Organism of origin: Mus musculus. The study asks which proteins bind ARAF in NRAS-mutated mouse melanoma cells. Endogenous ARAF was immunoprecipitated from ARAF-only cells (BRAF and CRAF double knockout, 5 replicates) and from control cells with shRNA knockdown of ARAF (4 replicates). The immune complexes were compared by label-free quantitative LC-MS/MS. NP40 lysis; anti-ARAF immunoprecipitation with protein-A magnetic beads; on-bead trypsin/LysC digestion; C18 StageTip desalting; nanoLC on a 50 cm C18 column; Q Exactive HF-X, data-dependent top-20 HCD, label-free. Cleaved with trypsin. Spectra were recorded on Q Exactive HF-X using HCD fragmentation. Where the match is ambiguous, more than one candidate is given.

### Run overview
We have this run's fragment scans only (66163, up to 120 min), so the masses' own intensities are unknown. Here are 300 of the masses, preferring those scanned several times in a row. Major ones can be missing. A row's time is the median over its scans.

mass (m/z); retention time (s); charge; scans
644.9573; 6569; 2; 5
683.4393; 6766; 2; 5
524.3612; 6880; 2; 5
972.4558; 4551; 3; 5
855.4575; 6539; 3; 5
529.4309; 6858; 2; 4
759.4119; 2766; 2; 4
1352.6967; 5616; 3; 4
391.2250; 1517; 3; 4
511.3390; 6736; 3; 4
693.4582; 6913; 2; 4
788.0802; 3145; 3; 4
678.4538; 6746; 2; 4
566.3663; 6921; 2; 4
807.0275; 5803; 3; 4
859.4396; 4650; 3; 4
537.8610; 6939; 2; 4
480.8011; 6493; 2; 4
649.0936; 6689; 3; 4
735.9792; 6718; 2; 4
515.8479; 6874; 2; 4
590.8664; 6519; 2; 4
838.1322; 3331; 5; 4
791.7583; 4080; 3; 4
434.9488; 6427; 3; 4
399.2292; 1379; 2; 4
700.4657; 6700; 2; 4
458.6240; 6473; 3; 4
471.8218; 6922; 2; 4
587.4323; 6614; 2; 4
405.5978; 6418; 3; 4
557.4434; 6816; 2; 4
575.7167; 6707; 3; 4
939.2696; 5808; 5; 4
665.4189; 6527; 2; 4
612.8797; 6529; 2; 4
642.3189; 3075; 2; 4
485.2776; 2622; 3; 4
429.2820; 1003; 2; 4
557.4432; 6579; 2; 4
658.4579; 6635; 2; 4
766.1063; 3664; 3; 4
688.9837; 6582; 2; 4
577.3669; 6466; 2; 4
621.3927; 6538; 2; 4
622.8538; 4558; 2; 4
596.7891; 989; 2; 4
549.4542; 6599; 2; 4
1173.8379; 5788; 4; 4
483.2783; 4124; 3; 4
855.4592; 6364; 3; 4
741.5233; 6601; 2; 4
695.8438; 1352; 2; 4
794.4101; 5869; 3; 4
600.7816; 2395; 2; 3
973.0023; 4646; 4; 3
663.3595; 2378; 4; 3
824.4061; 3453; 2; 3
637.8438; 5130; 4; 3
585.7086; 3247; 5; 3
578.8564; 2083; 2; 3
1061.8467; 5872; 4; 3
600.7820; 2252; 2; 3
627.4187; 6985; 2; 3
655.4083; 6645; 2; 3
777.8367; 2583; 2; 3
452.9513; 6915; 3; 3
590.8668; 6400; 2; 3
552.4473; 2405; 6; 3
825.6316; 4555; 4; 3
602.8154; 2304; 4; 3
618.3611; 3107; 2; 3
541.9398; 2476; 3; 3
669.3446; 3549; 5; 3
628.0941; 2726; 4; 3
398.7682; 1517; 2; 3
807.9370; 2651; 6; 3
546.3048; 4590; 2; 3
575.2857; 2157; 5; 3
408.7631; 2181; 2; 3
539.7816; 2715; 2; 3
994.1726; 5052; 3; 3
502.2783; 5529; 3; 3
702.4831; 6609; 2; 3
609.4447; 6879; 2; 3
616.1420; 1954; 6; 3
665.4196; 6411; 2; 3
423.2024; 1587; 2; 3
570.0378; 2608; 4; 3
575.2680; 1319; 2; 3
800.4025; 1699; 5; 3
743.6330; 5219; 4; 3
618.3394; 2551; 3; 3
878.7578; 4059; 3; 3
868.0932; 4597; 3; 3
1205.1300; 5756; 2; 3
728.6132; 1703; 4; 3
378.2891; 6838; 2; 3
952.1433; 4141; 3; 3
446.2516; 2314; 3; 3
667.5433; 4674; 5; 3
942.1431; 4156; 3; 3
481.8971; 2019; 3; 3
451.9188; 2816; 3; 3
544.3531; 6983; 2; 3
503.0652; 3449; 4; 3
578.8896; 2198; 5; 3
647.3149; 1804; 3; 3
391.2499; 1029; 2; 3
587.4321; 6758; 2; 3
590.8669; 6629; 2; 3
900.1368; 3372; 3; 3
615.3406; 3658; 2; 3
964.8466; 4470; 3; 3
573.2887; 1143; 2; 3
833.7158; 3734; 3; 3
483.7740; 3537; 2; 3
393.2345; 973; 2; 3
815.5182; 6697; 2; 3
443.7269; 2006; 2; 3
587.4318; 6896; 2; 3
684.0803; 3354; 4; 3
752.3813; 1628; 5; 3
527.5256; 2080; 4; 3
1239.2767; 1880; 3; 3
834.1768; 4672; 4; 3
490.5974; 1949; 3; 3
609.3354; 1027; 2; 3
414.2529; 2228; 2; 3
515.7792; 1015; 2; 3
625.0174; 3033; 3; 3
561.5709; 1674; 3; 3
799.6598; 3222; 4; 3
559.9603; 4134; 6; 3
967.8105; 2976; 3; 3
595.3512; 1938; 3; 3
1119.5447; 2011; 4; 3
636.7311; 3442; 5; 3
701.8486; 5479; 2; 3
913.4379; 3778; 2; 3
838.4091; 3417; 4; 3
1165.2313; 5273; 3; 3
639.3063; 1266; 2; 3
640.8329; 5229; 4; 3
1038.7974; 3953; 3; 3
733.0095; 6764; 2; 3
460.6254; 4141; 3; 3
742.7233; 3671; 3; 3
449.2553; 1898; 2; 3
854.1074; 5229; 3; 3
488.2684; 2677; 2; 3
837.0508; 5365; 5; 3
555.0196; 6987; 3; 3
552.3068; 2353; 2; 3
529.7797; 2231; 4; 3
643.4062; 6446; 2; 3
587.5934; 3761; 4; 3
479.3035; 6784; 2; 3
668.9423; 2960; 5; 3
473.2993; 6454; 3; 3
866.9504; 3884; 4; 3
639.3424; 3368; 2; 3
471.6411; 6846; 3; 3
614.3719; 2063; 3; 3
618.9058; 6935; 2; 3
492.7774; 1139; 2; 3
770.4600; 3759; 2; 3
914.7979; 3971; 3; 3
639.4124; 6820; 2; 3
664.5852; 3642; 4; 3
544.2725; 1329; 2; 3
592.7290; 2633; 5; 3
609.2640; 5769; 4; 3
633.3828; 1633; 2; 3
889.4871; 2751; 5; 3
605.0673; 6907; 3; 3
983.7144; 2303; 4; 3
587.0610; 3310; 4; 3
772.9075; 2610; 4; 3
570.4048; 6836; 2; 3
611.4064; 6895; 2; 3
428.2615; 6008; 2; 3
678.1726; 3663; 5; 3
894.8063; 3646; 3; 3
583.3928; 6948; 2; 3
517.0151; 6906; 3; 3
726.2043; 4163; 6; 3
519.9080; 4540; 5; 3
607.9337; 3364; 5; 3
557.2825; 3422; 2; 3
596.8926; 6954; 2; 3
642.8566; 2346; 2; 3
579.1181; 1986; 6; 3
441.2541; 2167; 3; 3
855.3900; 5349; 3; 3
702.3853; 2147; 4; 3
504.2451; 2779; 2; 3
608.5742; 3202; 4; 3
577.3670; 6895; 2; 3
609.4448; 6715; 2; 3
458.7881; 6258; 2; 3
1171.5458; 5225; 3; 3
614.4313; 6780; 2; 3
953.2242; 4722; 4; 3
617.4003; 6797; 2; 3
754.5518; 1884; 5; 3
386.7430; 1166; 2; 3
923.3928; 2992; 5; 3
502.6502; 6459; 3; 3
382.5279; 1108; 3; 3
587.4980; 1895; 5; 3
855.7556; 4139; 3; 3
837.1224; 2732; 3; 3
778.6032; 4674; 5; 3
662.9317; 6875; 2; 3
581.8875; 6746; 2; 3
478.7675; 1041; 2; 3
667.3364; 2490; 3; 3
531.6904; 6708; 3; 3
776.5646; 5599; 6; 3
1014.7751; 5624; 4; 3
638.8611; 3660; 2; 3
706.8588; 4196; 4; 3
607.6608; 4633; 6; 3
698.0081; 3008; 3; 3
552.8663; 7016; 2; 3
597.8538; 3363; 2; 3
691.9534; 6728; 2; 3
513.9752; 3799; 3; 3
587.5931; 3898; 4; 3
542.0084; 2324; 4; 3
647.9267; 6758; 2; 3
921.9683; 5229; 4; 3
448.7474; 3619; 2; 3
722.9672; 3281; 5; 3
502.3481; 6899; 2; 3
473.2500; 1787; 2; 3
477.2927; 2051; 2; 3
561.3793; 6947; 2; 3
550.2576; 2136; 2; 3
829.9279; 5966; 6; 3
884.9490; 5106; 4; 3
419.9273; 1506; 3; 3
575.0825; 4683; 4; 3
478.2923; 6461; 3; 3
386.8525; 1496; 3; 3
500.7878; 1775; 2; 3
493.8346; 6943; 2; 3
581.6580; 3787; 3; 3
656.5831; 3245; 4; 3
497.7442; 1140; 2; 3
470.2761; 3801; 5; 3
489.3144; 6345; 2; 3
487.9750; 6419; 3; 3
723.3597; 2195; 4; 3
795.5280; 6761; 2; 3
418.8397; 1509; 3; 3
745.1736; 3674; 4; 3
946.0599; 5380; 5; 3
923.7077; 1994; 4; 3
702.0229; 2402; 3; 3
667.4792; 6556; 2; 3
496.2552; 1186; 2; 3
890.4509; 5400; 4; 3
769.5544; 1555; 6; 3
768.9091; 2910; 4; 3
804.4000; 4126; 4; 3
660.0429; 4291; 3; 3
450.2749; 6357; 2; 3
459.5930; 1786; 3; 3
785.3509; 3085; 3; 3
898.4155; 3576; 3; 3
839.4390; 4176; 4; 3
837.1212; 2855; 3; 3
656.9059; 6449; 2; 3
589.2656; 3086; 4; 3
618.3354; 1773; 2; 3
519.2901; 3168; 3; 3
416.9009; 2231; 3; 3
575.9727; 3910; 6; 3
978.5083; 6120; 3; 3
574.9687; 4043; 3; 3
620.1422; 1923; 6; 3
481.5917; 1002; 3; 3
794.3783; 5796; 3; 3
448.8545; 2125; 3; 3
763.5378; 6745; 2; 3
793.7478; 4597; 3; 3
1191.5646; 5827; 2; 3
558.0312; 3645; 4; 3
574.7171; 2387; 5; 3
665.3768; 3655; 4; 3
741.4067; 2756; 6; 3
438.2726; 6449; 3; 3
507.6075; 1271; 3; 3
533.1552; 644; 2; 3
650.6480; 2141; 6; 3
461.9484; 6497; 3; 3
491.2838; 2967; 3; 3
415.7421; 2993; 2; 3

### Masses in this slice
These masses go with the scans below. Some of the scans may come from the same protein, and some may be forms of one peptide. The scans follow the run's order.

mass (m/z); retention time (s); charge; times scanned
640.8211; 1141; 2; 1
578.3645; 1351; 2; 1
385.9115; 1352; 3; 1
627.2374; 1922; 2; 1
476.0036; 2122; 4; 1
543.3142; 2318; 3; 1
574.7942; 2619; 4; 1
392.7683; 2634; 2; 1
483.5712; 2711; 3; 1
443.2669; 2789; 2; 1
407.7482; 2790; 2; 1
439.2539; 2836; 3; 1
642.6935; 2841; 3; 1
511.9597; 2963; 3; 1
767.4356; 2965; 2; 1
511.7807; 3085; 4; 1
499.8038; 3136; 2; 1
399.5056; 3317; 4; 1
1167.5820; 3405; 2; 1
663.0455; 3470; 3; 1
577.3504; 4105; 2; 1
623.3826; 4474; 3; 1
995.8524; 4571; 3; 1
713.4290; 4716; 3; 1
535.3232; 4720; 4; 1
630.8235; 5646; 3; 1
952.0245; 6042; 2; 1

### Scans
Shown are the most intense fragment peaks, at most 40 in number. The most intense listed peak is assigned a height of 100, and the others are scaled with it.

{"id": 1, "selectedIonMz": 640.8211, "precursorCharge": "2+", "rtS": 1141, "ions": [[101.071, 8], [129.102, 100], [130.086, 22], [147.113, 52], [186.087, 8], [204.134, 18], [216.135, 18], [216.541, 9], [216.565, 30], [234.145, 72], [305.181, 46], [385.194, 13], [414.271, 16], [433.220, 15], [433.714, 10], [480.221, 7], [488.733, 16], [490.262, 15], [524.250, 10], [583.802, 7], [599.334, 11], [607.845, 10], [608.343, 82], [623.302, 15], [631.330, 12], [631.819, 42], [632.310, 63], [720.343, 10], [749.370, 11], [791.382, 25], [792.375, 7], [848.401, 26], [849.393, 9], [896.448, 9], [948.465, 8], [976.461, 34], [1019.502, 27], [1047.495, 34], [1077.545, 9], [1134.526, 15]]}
Suggested sequence: NNRFTSAGQASK
Est. probability: 99%
Also possible: nothing close
Source protein: Heterogeneous nuclear ribonucleoprotein L-like (Hnrnpll, Q921F4)
Identified fragments:
m/z 129.102: y(1)-H2O
m/z 234.145: y(2)
m/z 632.310: p-NH3 2+
m/z 147.113: y(1)
m/z 305.181: y(3)
m/z 631.819: p-H2O 2+
m/z 976.461: b(9)
m/z 1047.495: b(10)
m/z 1019.502: a(10)
m/z 848.401: b(8)
m/z 791.382: b(7)
m/z 130.086: y(1)-NH3
m/z 216.135: y(2)-H2O
m/z 488.733: b(9) 2+
m/z 490.262: y(5)
m/z 1134.526: b(11)
m/z 385.194: b(3)
m/z 720.343: b(6)
m/z 524.250: b(10) 2+
m/z 896.448: y(9)
m/z 186.087: internal GQ
m/z 948.465: a(9)
m/z 101.071: imm(Q)
m/z 480.221: b(9)-NH3 2+
m/z 583.802: y(11) 2+

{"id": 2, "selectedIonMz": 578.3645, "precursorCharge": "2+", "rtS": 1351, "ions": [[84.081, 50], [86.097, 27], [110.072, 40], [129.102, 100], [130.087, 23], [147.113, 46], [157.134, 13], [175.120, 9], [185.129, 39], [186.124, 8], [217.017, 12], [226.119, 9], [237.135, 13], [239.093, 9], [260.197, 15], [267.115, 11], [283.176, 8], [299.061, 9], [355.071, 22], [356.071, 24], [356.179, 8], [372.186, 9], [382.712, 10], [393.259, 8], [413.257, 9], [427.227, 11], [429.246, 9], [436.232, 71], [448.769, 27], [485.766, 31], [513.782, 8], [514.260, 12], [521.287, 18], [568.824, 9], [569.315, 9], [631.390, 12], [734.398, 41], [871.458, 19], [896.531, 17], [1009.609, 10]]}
Suggested sequence: KVREIQAAIK
Est. probability: 90%
Also possible: nothing close
Source protein: a variant or close relative of Transcriptional enhancer factor TEF-5 (Tead3, P70210)
Identified fragments:
m/z 129.102: y(1)-H2O
m/z 84.081: imm(K-NH3)
m/z 147.113: y(1)
m/z 448.769: b(8) 2+
m/z 86.097: imm(L/I)
m/z 130.087: y(1)-NH3
m/z 896.531: b(8)
m/z 260.197: y(2)
m/z 1009.609: b(9)

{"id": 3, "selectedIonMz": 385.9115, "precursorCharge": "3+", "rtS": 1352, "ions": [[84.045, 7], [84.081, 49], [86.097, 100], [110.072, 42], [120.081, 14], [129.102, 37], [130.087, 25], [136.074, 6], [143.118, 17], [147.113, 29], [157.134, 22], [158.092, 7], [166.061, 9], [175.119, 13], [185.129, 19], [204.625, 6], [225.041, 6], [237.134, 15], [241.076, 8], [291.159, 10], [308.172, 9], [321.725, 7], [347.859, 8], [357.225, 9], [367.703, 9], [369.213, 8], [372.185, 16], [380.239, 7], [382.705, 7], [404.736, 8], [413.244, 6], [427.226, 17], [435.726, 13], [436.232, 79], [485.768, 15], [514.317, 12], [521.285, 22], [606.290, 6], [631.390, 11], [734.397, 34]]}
Suggested sequence: KVREIQAAIK
Est. probability: 90%
Also possible: nothing close
Source protein: a variant or close relative of Transcriptional enhancer factor TEF-5 (Tead3, P70210)
Identified fragments:
m/z 86.097: imm(L/I)
m/z 84.081: imm(K-NH3)
m/z 129.102: y(1)-H2O
m/z 147.113: y(1)
m/z 130.087: y(1)-NH3
m/z 514.317: y(9) 2+
m/z 369.213: b(6)-NH3 2+
m/z 404.736: b(7)-NH3 2+
m/z 84.045: imm(E-H2O)
m/z 380.239: p-NH3 3+
m/z 413.244: b(7) 2+

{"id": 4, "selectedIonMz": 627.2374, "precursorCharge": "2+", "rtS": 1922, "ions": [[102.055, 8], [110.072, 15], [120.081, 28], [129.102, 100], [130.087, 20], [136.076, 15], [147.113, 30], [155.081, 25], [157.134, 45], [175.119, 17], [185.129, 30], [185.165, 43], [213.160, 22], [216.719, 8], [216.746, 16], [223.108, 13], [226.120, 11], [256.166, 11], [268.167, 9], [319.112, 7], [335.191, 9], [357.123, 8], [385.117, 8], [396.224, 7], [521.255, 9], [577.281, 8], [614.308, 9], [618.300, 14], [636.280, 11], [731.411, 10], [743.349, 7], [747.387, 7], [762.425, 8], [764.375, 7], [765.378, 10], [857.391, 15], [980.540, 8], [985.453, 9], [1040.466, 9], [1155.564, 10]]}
Suggested sequence: no confident match

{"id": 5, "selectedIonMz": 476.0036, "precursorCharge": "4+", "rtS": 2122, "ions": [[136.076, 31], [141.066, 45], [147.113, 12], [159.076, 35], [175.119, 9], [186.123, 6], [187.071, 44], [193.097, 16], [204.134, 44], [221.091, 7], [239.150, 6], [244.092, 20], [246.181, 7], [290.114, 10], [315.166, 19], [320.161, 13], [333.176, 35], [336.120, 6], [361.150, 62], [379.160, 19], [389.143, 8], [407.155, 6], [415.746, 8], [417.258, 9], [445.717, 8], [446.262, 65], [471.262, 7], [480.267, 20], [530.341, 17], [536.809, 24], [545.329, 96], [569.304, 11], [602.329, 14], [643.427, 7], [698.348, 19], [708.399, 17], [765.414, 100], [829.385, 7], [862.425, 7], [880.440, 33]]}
Suggested sequence: VRPSEEMIELEKERR
Est. probability: 90%
Also possible: nothing close
Source protein: PALM2-AKAP2 fusion protein (Pakap, O54931)
Identified fragments:
m/z 536.809: y(8) 2+
m/z 480.267: y(7) 2+
m/z 698.348: b(6)
m/z 602.329: y(9) 2+
m/z 569.304: b(5)
m/z 175.119: y(1)
m/z 415.746: y(6) 2+
m/z 829.385: b(7)
m/z 471.262: y(7)-H2O 2+
m/z 239.150: b(2)-NH3
Further peaks fit a co-eluting peptide: ADGYVLEGK (2+, m/z 476.24): y(1) 147.113, b(2) 187.071, y(2) 204.134, b(3) 244.092, y(3) 333.176, b(4) 407.155, y(4) 446.262, y(5) 545.329, y(7) 765.414, y(8) 880.440

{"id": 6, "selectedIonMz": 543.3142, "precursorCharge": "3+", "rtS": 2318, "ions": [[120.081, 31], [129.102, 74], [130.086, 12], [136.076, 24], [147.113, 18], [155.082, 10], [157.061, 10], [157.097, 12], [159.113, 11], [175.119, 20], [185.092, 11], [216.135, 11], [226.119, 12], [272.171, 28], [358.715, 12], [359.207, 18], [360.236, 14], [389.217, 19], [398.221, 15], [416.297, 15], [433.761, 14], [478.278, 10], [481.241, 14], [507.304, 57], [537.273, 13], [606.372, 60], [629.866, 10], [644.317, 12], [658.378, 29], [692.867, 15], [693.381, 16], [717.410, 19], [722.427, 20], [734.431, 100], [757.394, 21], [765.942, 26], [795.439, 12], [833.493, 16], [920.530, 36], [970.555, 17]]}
Suggested sequence: PSKGPLQSVQVFGRK
Est. probability: 99%
Also possible: nothing close
Source protein: Small ribosomal subunit protein uS9 (Rps16, P14131)
Identified fragments:
m/z 734.431: y(6)
m/z 129.102: y(1)-H2O
m/z 606.372: y(5)
m/z 507.304: y(4)
m/z 920.530: y(8)
m/z 120.081: imm(F)
m/z 658.378: y(12) 2+
m/z 765.942: y(14) 2+
m/z 722.427: y(13) 2+
m/z 389.217: b(8)-H2O 2+
m/z 717.410: y(6)-NH3
m/z 359.207: y(6)-NH3 2+
m/z 147.113: y(1)
m/z 833.493: y(7)
m/z 398.221: b(8) 2+
m/z 360.236: y(3)
m/z 795.439: b(8)
m/z 157.097: b(3) 2+
m/z 130.086: y(1)-NH3
m/z 216.135: internal SK
m/z 185.092: b(2)
m/z 155.082: internal GP
m/z 629.866: y(11) 2+

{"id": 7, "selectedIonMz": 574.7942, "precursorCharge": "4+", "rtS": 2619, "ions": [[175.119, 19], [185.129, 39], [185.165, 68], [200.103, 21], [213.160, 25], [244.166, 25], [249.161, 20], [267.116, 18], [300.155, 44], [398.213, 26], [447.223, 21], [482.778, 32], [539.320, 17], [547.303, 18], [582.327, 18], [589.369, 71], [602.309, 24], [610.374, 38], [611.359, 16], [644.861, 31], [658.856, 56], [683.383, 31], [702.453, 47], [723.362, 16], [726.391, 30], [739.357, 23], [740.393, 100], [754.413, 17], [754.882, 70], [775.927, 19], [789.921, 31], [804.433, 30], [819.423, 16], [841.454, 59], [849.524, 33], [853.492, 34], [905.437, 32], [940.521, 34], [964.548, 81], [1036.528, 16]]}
Suggested sequence: ALQHM(+15.99)AAMSSAQIVSATAIHNK
Est. probability: 45%
Also possible: ALQHMAAM(+15.99)SSAQIVSATAIHNK - 45%
Same sequence; the site is what is uncertain.
Source protein: a variant or close relative of Transcriptional enhancer factor TEF-5 (Tead3, P70210)
Identified fragments (top candidate):
m/z 841.454: y(8)
m/z 185.129: b(2)
m/z 940.521: y(9)
m/z 683.383: y(6)
m/z 398.213: y(3)
m/z 739.357: b(7)
m/z 582.327: y(5)
m/z 754.413: y(7)
Further peaks fit a co-eluting peptide: ALDFIASKGVK (2+, m/z 574.84): b(3) 300.155, b(4) 447.223, y(6) 589.369, y(7) 702.453, y(8) 849.524, y(9) 964.548

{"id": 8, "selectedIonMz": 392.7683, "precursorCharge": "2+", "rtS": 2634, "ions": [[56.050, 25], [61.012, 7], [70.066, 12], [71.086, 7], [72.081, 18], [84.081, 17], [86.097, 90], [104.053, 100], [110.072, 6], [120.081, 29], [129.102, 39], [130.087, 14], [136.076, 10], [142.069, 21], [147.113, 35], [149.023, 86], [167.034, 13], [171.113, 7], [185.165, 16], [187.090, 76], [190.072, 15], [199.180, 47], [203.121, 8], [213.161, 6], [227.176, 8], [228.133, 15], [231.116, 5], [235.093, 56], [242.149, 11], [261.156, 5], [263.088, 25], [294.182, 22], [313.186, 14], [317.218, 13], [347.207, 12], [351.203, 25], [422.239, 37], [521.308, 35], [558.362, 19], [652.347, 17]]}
Suggested sequence: LILQAVK
Est. probability: 80%
Also possible: nothing close
Source protein: Obscurin-like protein 1 (Obsl1, D3YYU8) (or a close relative), if the peptide is right
Identified fragments:
m/z 86.097: imm(L/I)
m/z 199.180: a(2)
m/z 129.102: y(1)-H2O
m/z 147.113: y(1)
m/z 558.362: y(5)
m/z 72.081: imm(V)
m/z 84.081: imm(K-NH3)
m/z 130.087: y(1)-NH3
m/z 313.186: internal LQA
m/z 317.218: y(3)
m/z 227.176: b(2)
Further peaks fit a co-eluting peptide: MMVAGFK (2+, m/z 392.20): b(2) 263.088, y(2) 294.182, y(3) 351.203, y(4) 422.239, y(5) 521.308, y(6) 652.347

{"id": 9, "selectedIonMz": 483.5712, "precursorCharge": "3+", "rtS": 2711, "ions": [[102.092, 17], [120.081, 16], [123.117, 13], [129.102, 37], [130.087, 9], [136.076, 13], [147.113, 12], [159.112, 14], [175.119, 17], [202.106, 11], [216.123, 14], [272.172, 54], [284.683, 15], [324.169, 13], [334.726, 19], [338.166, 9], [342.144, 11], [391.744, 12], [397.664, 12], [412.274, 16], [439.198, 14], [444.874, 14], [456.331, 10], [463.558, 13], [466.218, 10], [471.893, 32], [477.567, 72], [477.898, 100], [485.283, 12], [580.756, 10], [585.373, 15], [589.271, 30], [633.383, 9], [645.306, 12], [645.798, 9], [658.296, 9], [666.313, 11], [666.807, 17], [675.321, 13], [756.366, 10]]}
Suggested sequence: unidentified

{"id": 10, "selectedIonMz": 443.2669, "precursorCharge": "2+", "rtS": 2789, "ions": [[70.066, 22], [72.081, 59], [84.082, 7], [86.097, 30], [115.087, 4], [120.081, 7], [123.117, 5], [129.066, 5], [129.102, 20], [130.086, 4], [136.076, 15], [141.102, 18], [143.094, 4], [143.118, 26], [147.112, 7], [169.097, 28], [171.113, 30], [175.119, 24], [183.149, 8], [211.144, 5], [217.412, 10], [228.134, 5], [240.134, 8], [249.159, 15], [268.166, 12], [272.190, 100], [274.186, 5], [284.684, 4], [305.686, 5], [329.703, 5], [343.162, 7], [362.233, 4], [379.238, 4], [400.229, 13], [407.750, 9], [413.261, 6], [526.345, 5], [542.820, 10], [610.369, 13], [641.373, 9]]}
Suggested sequence: AGVDIRVR
Est. probability: 99%
Also possible: nothing close
Source protein: Small ribosomal subunit protein uS9 (Rps16, P14131)
Identified fragments:
m/z 272.190: y(4) 2+
m/z 72.081: imm(V)
m/z 86.097: imm(L/I)
m/z 175.119: y(1)
m/z 407.750: y(7) 2+
m/z 641.373: y(5)-NH3
m/z 343.162: b(4)
m/z 413.261: y(3)-NH3
m/z 329.703: y(5) 2+
m/z 526.345: y(4)-NH3
m/z 129.066: b(2)
m/z 228.134: b(3)
m/z 274.186: y(2)
m/z 379.238: y(6) 2+

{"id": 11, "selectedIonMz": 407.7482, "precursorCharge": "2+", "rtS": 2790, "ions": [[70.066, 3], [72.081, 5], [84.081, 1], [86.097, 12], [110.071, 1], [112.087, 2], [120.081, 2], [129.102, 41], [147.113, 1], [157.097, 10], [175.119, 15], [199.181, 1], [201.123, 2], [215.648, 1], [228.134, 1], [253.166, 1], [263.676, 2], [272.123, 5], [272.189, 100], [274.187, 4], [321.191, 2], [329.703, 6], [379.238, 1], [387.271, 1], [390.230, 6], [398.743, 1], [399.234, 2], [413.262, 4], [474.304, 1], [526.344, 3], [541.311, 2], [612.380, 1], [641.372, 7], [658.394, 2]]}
Relative to scan 10, the neutral mass is about 71.04 Da lighter. Recurring here: that scan's y(1), y(2), y(4) 2+, y(5) 2+ and y(6) 2+. Shifted by that mass: that scan's b(3) to 157.097 (b(2) here), b(4) to 272.123 (b(3) here).
Suggested sequence: GVDIRVR
Est. probability: 98%
Also possible: nothing close
Source protein: Small ribosomal subunit protein uS9 (Rps16, P14131)
Identified fragments:
m/z 272.189: y(4) 2+
m/z 129.102: a(2)
m/z 175.119: y(1)
m/z 86.097: imm(L/I)
m/z 157.097: b(2)
m/z 641.372: y(5)-NH3
m/z 329.703: y(5) 2+
m/z 72.081: imm(V)
m/z 272.123: b(3)
m/z 274.187: y(2)
m/z 413.262: y(3)-NH3
m/z 526.344: y(4)-NH3
m/z 112.087: imm(R-NH3)
m/z 541.311: b(5)
m/z 263.676: y(4)-NH3 2+
m/z 321.191: y(5)-NH3 2+
m/z 399.234: p-NH3 2+
m/z 658.394: y(5)
m/z 379.238: y(6) 2+
m/z 398.743: p-H2O 2+

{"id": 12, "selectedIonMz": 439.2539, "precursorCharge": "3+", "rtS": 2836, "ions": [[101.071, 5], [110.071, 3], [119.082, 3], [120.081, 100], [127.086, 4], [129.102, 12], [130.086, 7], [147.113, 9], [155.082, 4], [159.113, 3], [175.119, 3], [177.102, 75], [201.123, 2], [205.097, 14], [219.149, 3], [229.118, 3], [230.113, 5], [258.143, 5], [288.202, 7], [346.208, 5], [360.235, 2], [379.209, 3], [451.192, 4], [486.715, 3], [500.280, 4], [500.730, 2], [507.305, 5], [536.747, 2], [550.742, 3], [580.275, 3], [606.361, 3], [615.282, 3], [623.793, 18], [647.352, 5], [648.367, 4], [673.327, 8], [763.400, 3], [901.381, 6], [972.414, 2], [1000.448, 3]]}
Relative to scan 6, this peptide measures about 312.18 Da lighter. Recurring here: scan 6's y(1), y(3) and y(4).
Suggested sequence: GPLQSVQVFGRK
Est. probability: 90%
Also possible: nothing close
Source protein: Small ribosomal subunit protein uS9 (Rps16, P14131)
Identified fragments:
m/z 120.081: imm(F)
m/z 129.102: y(1)-H2O
m/z 147.113: y(1)
m/z 130.086: y(1)-NH3
m/z 101.071: imm(Q)
m/z 507.305: y(4)
m/z 127.086: a(2)
m/z 155.082: b(2)
m/z 360.235: y(3)

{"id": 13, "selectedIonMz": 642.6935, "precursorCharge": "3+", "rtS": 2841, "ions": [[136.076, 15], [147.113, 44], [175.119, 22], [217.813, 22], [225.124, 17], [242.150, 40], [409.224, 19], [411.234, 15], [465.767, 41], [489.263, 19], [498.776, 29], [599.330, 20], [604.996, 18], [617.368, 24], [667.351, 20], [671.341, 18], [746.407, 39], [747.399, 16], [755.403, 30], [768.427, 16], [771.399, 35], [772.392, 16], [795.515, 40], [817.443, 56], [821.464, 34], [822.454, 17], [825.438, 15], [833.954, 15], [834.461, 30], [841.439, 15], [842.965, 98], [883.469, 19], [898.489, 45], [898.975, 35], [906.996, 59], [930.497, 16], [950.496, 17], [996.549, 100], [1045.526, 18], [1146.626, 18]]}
Suggested sequence: IQQERLLDIAEKENVK
Est. probability: 99%
Also possible: nothing close
Source protein: Replication factor C subunit 4 (Rfc4, Q99J62)
Identified fragments:
m/z 996.549: b(8)
m/z 842.965: y(14) 2+
m/z 906.996: y(15) 2+
m/z 817.443: y(7)
m/z 898.489: y(15)-NH3 2+
m/z 147.113: y(1)
m/z 465.767: y(8) 2+
m/z 242.150: b(2)
m/z 746.407: y(6)
m/z 834.461: y(14)-NH3 2+
m/z 498.776: b(8) 2+
m/z 617.368: y(5)
m/z 409.224: y(7) 2+
m/z 489.263: y(4)
m/z 604.996: y(15) 3+
m/z 225.124: b(2)-NH3
m/z 768.427: b(6)
m/z 833.954: y(14)-H2O 2+

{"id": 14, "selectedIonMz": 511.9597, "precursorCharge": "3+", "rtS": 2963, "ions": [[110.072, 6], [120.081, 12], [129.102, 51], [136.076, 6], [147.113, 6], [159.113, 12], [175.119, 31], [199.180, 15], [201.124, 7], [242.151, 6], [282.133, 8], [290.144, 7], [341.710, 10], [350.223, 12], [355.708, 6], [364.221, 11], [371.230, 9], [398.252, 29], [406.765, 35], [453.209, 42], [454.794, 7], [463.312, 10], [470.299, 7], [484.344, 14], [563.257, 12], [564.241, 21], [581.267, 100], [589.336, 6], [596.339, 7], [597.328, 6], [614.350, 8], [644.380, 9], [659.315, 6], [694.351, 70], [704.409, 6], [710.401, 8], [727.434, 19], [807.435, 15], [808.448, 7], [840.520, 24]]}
Suggested sequence: KEIKDILIQYDR
Est. probability: 99%
Also possible: nothing close
Source protein: Small ribosomal subunit protein uS9 (Rps16, P14131)
Identified fragments:
m/z 581.267: y(4)
m/z 694.351: y(5)
m/z 453.209: y(3)
m/z 175.119: y(1)
m/z 840.520: b(7)
m/z 564.241: y(4)-NH3
m/z 727.434: b(6)
m/z 807.435: y(6)
m/z 563.257: y(4)-H2O
m/z 364.221: b(6) 2+
m/z 371.230: b(3)
m/z 614.350: b(5)
m/z 282.133: y(4)-H2O 2+
m/z 710.401: b(6)-NH3
m/z 470.299: internal IKDI
m/z 596.339: b(5)-H2O
m/z 290.144: y(2)
m/z 136.076: imm(Y)
m/z 597.328: b(5)-NH3
m/z 242.151: internal IQ
m/z 355.708: b(6)-NH3 2+

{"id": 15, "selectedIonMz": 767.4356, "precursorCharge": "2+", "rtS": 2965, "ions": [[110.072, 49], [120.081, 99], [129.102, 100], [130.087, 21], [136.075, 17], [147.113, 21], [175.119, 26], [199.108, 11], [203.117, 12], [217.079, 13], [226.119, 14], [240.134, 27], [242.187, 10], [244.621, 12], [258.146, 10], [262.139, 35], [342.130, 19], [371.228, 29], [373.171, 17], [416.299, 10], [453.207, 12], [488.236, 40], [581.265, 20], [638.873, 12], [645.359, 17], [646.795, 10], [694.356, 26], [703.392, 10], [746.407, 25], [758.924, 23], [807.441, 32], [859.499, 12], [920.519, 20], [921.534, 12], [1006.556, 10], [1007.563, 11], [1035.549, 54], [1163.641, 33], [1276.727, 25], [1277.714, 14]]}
The same neutral mass as scan 14, at another charge and at about the same time. The peaks in common include scan 14's b(3), y(1), y(3), y(4), y(5) and y(6).
Suggested sequence: KEIKDILIQYDR
Est. probability: 99%
Also possible: nothing close
Source protein: Small ribosomal subunit protein uS9 (Rps16, P14131)
Identified fragments:
m/z 1035.549: y(8)
m/z 1163.641: y(9)
m/z 807.441: y(6)
m/z 371.228: b(3)
m/z 240.134: b(2)-H2O
m/z 175.119: y(1)
m/z 694.356: y(5)
m/z 1276.727: y(10)
m/z 758.924: p-NH3 2+
m/z 920.519: y(7)
m/z 581.265: y(4)
m/z 136.075: imm(Y)
m/z 453.207: y(3)
m/z 638.873: y(10) 2+
m/z 703.392: y(11) 2+
m/z 258.146: b(2)

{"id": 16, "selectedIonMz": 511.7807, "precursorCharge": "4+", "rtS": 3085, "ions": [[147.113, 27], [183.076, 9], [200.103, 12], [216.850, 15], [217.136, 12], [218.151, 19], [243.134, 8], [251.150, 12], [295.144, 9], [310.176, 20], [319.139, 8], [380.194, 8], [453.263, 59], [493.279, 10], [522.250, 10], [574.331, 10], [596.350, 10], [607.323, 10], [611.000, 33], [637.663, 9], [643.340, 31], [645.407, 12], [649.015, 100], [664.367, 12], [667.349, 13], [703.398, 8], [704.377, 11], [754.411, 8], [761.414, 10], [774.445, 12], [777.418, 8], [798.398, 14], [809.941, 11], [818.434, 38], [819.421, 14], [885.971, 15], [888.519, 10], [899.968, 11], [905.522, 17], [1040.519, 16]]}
Suggested sequence: VNGRPLEMIEPRTLQYK
Est. probability: 90%
Also possible: nothing close
Source protein: Small ribosomal subunit protein uS9 (Rps16, P14131)
Identified fragments:
m/z 649.015: y(16) 3+
m/z 453.263: y(7) 2+
m/z 611.000: y(15) 3+
m/z 147.113: y(1)
m/z 310.176: y(2)
m/z 905.522: y(7)
m/z 596.350: internal PRTLQ
m/z 574.331: y(9) 2+
m/z 243.134: internal LE

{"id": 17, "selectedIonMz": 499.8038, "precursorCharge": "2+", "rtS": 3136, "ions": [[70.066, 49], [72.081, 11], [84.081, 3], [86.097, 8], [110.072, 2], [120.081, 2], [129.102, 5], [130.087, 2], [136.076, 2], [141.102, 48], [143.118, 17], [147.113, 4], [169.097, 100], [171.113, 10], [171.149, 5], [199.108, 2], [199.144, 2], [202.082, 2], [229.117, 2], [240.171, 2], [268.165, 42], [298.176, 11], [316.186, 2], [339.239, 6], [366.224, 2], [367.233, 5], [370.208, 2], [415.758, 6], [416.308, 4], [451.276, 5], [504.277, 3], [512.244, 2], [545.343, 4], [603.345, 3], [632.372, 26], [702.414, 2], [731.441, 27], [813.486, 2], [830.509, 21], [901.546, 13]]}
Suggested sequence: PAVVSERLK
Est. probability: 99%
Also possible: nothing close
Source protein: Small ribosomal subunit protein eS25 (Rps25, P62852)
Identified fragments:
m/z 169.097: b(2)
m/z 70.066: imm(P)
m/z 141.102: a(2)
m/z 268.165: b(3)
m/z 731.441: y(6)
m/z 632.372: y(5)
m/z 830.509: y(7)
m/z 143.118: internal AV-CO
m/z 901.546: y(8)
m/z 72.081: imm(V)
m/z 171.113: internal AV
m/z 86.097: imm(L/I)
m/z 339.239: a(4)
m/z 415.758: y(7) 2+
m/z 451.276: y(8) 2+
m/z 129.102: y(1)-H2O
m/z 171.149: internal VV-CO
m/z 367.233: b(4)
m/z 147.113: y(1)
m/z 545.343: y(4)
m/z 84.081: imm(K-NH3)
m/z 130.087: y(1)-NH3
m/z 199.144: internal VV
m/z 370.208: b(7) 2+
m/z 366.224: y(6) 2+
m/z 240.171: a(3)
m/z 813.486: y(7)-NH3

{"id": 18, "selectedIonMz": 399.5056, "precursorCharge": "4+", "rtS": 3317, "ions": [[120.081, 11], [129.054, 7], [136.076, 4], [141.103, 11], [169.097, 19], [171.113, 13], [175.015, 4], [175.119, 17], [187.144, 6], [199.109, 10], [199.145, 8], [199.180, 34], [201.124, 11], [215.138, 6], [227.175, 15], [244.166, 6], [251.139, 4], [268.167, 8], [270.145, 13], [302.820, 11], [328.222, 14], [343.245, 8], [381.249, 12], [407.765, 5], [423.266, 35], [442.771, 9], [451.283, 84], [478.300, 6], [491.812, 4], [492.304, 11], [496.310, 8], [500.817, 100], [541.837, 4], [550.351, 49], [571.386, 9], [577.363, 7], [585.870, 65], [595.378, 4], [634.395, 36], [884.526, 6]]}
Suggested sequence: LITPAVVSERLKIR
Est. probability: 99%
Also possible: nothing close
Source protein: Small ribosomal subunit protein eS25 (Rps25, P62852)
Identified fragments:
m/z 500.817: y(8) 2+
m/z 451.283: y(7) 2+
m/z 585.870: y(10) 2+
m/z 550.351: y(9) 2+
m/z 634.395: y(11) 2+
m/z 423.266: y(11) 3+
m/z 199.180: a(2)
m/z 169.097: internal PA
m/z 175.119: y(1)
m/z 227.175: b(2)
m/z 328.222: b(3)
m/z 270.145: internal TPA
m/z 171.113: internal AV
m/z 492.304: y(8)-NH3 2+
m/z 141.103: internal PA-CO
m/z 199.109: internal TP
m/z 442.771: y(7)-NH3 2+
m/z 496.310: b(5)
m/z 268.167: internal PAV
m/z 199.145: internal VV
m/z 343.245: y(5) 2+
m/z 884.526: y(7)-NH3
m/z 478.300: b(5)-H2O
m/z 187.144: internal IT-CO
m/z 215.138: internal IT
m/z 407.765: y(6) 2+
m/z 491.812: y(8)-H2O 2+
m/z 541.837: y(9)-NH3 2+
m/z 595.378: b(6)

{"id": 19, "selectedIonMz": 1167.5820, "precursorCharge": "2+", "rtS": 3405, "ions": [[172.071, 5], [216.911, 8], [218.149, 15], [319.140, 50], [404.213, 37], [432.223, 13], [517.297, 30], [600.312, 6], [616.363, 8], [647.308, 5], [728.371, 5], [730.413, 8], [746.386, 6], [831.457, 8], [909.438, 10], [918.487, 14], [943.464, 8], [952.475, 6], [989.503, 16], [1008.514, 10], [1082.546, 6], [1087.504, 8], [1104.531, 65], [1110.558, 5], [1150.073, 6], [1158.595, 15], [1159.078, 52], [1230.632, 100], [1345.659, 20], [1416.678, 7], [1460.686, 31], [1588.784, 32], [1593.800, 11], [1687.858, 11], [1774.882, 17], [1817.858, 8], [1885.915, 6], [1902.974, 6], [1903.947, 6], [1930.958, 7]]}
Suggested sequence: NGFIQSVKDDPSQSTNVLGEAK
Est. probability: 75%
Also possible: nothing close
Identified fragments:
m/z 1230.632: y(12)
m/z 1104.531: b(10)
m/z 1159.078: p-NH3 2+
m/z 319.140: b(3)
m/z 404.213: y(4)
m/z 1588.784: y(15)
m/z 1460.686: y(14)
m/z 517.297: y(5)
m/z 1345.659: y(13)
m/z 1774.882: y(17)
m/z 989.503: b(9)
m/z 218.149: y(2)
m/z 918.487: y(9)
m/z 432.223: b(4)
m/z 1687.858: y(16)
m/z 1008.514: y(19) 2+
m/z 909.438: b(17) 2+
m/z 616.363: y(6)
m/z 1087.504: b(10)-NH3
m/z 730.413: y(7)
m/z 831.457: y(8)
m/z 1817.858: b(17)
m/z 943.464: y(18)-NH3 2+
m/z 1416.678: b(13)
m/z 1930.958: b(18)
m/z 1885.915: y(18)-NH3
m/z 746.386: b(7)
m/z 728.371: b(7)-H2O
m/z 647.308: b(6)
m/z 172.071: b(2)
m/z 1110.558: y(21) 2+

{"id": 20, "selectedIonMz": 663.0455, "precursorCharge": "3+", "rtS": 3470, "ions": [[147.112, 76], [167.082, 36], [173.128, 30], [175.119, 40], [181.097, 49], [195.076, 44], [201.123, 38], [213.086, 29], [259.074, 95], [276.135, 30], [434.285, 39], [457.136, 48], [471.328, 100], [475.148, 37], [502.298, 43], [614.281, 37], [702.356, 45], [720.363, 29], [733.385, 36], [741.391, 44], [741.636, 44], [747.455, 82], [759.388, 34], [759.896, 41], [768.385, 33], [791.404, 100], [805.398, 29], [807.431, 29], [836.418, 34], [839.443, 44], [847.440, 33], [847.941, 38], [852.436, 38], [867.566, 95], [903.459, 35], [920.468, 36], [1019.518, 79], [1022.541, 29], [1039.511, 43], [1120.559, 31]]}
Suggested sequence: FRSTGLELDTPSLVPVKK
Est. probability: 90%
Also possible: nothing close
Source protein: Serine/threonine-protein phosphatase 1 regulatory subunit 10 (Ppp1r10, Q80W00)
Identified fragments:
m/z 471.328: y(4)
m/z 791.404: b(7)
m/z 867.566: y(8)
m/z 1019.518: b(9)
m/z 147.112: y(1)
m/z 434.285: y(8) 2+
m/z 1120.559: b(10)
m/z 807.431: b(15) 2+

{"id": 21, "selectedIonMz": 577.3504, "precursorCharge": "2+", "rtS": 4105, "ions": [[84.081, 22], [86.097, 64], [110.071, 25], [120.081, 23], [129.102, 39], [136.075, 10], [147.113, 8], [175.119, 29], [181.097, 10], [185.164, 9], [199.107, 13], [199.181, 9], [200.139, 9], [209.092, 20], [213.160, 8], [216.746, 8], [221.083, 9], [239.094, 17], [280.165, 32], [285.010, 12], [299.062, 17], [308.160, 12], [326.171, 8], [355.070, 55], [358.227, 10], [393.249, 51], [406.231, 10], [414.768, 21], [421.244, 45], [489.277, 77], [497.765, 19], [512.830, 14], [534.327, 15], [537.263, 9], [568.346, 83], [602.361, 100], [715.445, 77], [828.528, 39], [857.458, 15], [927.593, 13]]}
Suggested sequence: EPVLLLGKER
Est. probability: 99%
Also possible: nothing close
Source protein: Small ribosomal subunit protein uS9 (Rps16, P14131)
Identified fragments:
m/z 602.361: y(5)
m/z 568.346: p-H2O 2+
m/z 715.445: y(6)
m/z 489.277: y(4)
m/z 86.097: imm(L/I)
m/z 421.244: b(4)-H2O
m/z 828.528: y(7)
m/z 175.119: y(1)
m/z 84.081: imm(K-NH3)
m/z 414.768: y(7) 2+
m/z 209.092: b(2)-H2O
m/z 534.327: b(5)-H2O
m/z 512.830: y(9) 2+
m/z 199.107: a(2)
m/z 927.593: y(8)
m/z 308.160: b(3)-H2O
m/z 358.227: y(6) 2+
m/z 185.164: internal VL-CO
m/z 326.171: b(3)
m/z 213.160: internal VL

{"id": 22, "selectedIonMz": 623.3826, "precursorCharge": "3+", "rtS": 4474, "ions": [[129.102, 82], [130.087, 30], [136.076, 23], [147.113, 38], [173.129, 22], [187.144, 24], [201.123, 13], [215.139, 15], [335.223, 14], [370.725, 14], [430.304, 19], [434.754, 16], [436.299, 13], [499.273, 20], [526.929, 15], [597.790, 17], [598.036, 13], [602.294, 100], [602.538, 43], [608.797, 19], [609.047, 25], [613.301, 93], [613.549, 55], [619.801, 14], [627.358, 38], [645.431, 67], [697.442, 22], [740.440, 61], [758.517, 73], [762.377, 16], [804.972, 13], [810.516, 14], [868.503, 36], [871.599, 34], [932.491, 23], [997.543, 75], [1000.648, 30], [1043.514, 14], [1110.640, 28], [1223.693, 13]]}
Suggested sequence: GSLARAALQELLSKGLIK
Est. probability: 99%
Also possible: nothing close
Source protein: Small ribosomal subunit protein eS25 (Rps25, P62852)
Identified fragments:
m/z 129.102: y(1)-H2O
m/z 997.543: b(10)
m/z 758.517: y(7)
m/z 645.431: y(6)
m/z 740.440: b(8)
m/z 627.358: b(7)
m/z 147.113: y(1)
m/z 868.503: b(9)
m/z 871.599: y(8)
m/z 1000.648: y(9)
m/z 130.087: y(1)-NH3
m/z 1110.640: b(11)
m/z 187.144: y(3) 2+
m/z 173.129: internal SL-CO
m/z 499.273: b(10) 2+
m/z 430.304: y(4)
m/z 434.754: b(9) 2+
m/z 370.725: b(8) 2+
m/z 436.299: y(8) 2+
m/z 804.972: b(16) 2+
m/z 201.123: internal SL

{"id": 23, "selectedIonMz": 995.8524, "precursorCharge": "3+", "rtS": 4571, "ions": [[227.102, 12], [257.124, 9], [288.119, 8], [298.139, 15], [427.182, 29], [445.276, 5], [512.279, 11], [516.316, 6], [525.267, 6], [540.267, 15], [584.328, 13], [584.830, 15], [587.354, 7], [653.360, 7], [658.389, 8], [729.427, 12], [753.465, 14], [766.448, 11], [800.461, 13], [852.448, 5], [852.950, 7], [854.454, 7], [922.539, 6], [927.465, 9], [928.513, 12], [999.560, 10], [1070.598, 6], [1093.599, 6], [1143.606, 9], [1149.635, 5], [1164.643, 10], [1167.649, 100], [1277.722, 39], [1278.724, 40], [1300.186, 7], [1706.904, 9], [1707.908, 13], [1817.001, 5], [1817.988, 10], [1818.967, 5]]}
Suggested sequence: TDAVEALTALNHYQIRVPNGSNPYTLK
Est. probability: 60%
Also possible: nothing close
Source protein: Heterogeneous nuclear ribonucleoprotein L-like (Hnrnpll, Q921F4), if the peptide is right
Identified fragments:
m/z 1143.606: y(20) 2+
m/z 288.119: b(3)
m/z 1300.186: y(23) 2+

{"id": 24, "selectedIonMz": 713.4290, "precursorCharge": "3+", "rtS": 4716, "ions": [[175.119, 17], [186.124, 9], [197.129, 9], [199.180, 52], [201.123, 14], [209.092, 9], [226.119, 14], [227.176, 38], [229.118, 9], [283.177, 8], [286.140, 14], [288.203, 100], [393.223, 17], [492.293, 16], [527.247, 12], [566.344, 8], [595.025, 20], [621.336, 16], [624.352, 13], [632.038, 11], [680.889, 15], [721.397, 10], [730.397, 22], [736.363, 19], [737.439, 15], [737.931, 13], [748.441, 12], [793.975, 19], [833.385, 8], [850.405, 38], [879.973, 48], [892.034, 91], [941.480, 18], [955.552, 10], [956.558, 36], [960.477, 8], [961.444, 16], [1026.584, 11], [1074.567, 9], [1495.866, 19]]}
Suggested sequence: LLEPVLLLGKERFAGVDIR
Est. probability: 90%
Also possible: nothing close
Source protein: Small ribosomal subunit protein uS9 (Rps16, P14131)
Identified fragments:
m/z 288.203: y(2)
m/z 892.034: y(16) 2+
m/z 199.180: a(2)
m/z 227.176: b(2)
m/z 956.558: y(17) 2+
m/z 595.025: y(16) 3+
m/z 793.975: y(14) 2+
m/z 175.119: y(1)
m/z 737.439: y(13) 2+
m/z 680.889: y(12) 2+
m/z 201.123: internal DI-CO
m/z 624.352: y(11) 2+
m/z 197.129: internal PV
m/z 186.124: internal GK
m/z 229.118: internal DI
Further peaks fit a co-eluting peptide: IASDGLKGRVFEVSLADLQNDEVAFR (4+, m/z 713.12): y(3) 393.223, y(4) 492.293, y(5) 621.336, y(6) 736.363, y(7) 850.405

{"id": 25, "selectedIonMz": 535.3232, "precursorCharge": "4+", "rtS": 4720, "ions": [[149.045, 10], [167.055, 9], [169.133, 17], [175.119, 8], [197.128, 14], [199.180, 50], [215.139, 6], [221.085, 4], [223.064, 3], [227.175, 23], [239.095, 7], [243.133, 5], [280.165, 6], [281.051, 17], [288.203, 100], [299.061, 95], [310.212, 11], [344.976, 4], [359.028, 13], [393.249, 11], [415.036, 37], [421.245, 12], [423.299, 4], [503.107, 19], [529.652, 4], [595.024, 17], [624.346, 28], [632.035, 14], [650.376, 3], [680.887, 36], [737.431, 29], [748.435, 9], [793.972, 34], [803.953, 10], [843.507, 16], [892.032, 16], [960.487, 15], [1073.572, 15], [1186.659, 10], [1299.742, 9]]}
The same neutral mass as scan 24, in a different charge state and at about the same time. The peaks in common include that scan's y(1), y(2), y(11) 2+, y(12) 2+, y(13) 2+, y(14) 2+, y(16) 2+ and y(16) 3+.
Suggested sequence: LLEPVLLLGKERFAGVDIR
Est. probability: 99%
Also possible: nothing close
Source protein: Small ribosomal subunit protein uS9 (Rps16, P14131)
Identified fragments:
m/z 288.203: y(2)
m/z 199.180: a(2)
m/z 680.887: y(12) 2+
m/z 793.972: y(14) 2+
m/z 737.431: y(13) 2+
m/z 624.346: y(11) 2+
m/z 227.175: b(2)
m/z 595.024: y(16) 3+
m/z 169.133: internal PV-CO
m/z 892.032: y(16) 2+
m/z 843.507: y(15) 2+
m/z 197.128: internal PV
m/z 310.212: internal PVL
m/z 175.119: y(1)
m/z 215.139: internal LE-CO
m/z 280.165: y(5) 2+
m/z 243.133: internal LE
m/z 529.652: y(14) 3+
m/z 423.299: internal PVLL

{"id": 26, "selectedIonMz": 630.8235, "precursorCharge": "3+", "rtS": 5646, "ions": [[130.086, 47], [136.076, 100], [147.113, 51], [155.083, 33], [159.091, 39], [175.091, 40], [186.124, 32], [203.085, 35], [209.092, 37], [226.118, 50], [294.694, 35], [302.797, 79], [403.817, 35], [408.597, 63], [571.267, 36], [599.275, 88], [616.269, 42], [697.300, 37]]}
Suggested sequence: no confident match

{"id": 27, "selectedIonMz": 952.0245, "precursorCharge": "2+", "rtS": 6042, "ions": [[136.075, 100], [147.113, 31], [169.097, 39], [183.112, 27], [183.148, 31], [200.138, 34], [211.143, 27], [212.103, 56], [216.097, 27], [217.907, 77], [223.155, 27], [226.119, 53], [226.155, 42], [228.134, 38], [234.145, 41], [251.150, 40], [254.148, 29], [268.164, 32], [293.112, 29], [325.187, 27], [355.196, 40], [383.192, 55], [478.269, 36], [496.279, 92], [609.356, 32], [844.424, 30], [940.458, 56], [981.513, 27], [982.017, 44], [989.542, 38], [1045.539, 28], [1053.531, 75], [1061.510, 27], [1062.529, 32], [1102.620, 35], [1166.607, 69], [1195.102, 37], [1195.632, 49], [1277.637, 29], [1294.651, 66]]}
Suggested sequence: IDGPLLQILFM(+15.99)NNAISK
Est. probability: 99%
Also possible: nothing close
Source protein: Zinc finger CCHC domain-containing protein 8 (Zcchc8, Q9CYA6)
Identified fragments:
m/z 496.279: b(5)
m/z 1053.531: y(9)
m/z 1166.607: y(10)
m/z 940.458: y(8)
m/z 383.192: b(4)
m/z 234.145: y(2)
m/z 355.196: a(4)
m/z 989.542: y(9)-CH4SO
m/z 478.269: b(5)-H2O
m/z 1102.620: y(10)-CH4SO
m/z 268.164: internal GPL
m/z 609.356: b(6)
m/z 147.113: y(1)
m/z 1277.637: y(11)-NH3

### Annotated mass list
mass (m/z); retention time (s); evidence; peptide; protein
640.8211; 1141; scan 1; NNRFTSAGQASK; Hnrnpll
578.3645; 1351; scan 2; KVREIQAAIK; a variant or close relative of Tead3
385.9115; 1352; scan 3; KVREIQAAIK; a variant or close relative of Tead3
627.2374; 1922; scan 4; unknown; -
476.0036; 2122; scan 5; VRPSEEMIELEKERR; Pakap
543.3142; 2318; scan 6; PSKGPLQSVQVFGRK; Rps16
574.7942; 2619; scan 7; ALQHM(+15.99)AAMSSAQIVSATAIHNK (site uncertain); a variant or close relative of Tead3
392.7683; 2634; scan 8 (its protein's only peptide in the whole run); LILQAVK (uncertain); Obsl1 (or a close relative), if the peptide is right (rests on one peptide)
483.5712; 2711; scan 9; unknown; -
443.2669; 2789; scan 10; AGVDIRVR; Rps16
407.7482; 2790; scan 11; GVDIRVR; Rps16
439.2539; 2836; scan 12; GPLQSVQVFGRK; Rps16
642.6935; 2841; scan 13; IQQERLLDIAEKENVK; Rfc4
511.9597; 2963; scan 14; KEIKDILIQYDR; Rps16
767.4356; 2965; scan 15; KEIKDILIQYDR; Rps16
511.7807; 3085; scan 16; VNGRPLEMIEPRTLQYK; Rps16
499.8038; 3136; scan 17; PAVVSERLK; Rps25
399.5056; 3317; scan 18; LITPAVVSERLKIR; Rps25
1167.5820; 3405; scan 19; NGFIQSVKDDPSQSTNVLGEAK (uncertain); -
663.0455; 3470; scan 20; FRSTGLELDTPSLVPVKK; Ppp1r10
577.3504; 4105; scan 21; EPVLLLGKER; Rps16
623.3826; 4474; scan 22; GSLARAALQELLSKGLIK; Rps25
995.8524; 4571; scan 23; TDAVEALTALNHYQIRVPNGSNPYTLK (uncertain); Hnrnpll, if the peptide is right
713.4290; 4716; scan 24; LLEPVLLLGKERFAGVDIR; Rps16
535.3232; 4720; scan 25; LLEPVLLLGKERFAGVDIR; Rps16
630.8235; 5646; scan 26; unknown; -
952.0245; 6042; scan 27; IDGPLLQILFM(+15.99)NNAISK; Zcchc8

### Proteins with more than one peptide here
- Scans 2, 3 and 7: 2 peptides of Transcriptional enhancer factor TEF-5 (Tead3, P70210) or of its close relatives.
- Scans 6, 10, 11, 12, 14, 15, 16, 21, 24 and 25: 8 peptides of Small ribosomal subunit protein uS9 (Rps16, P14131). These scans cover residues 2-16, 34-71 and 106-117 of its 146 residues.
- Scans 17, 18 and 22: 3 peptides of Small ribosomal subunit protein eS25 (Rps25, P62852). These scans cover residues 67-98 of its 125 residues.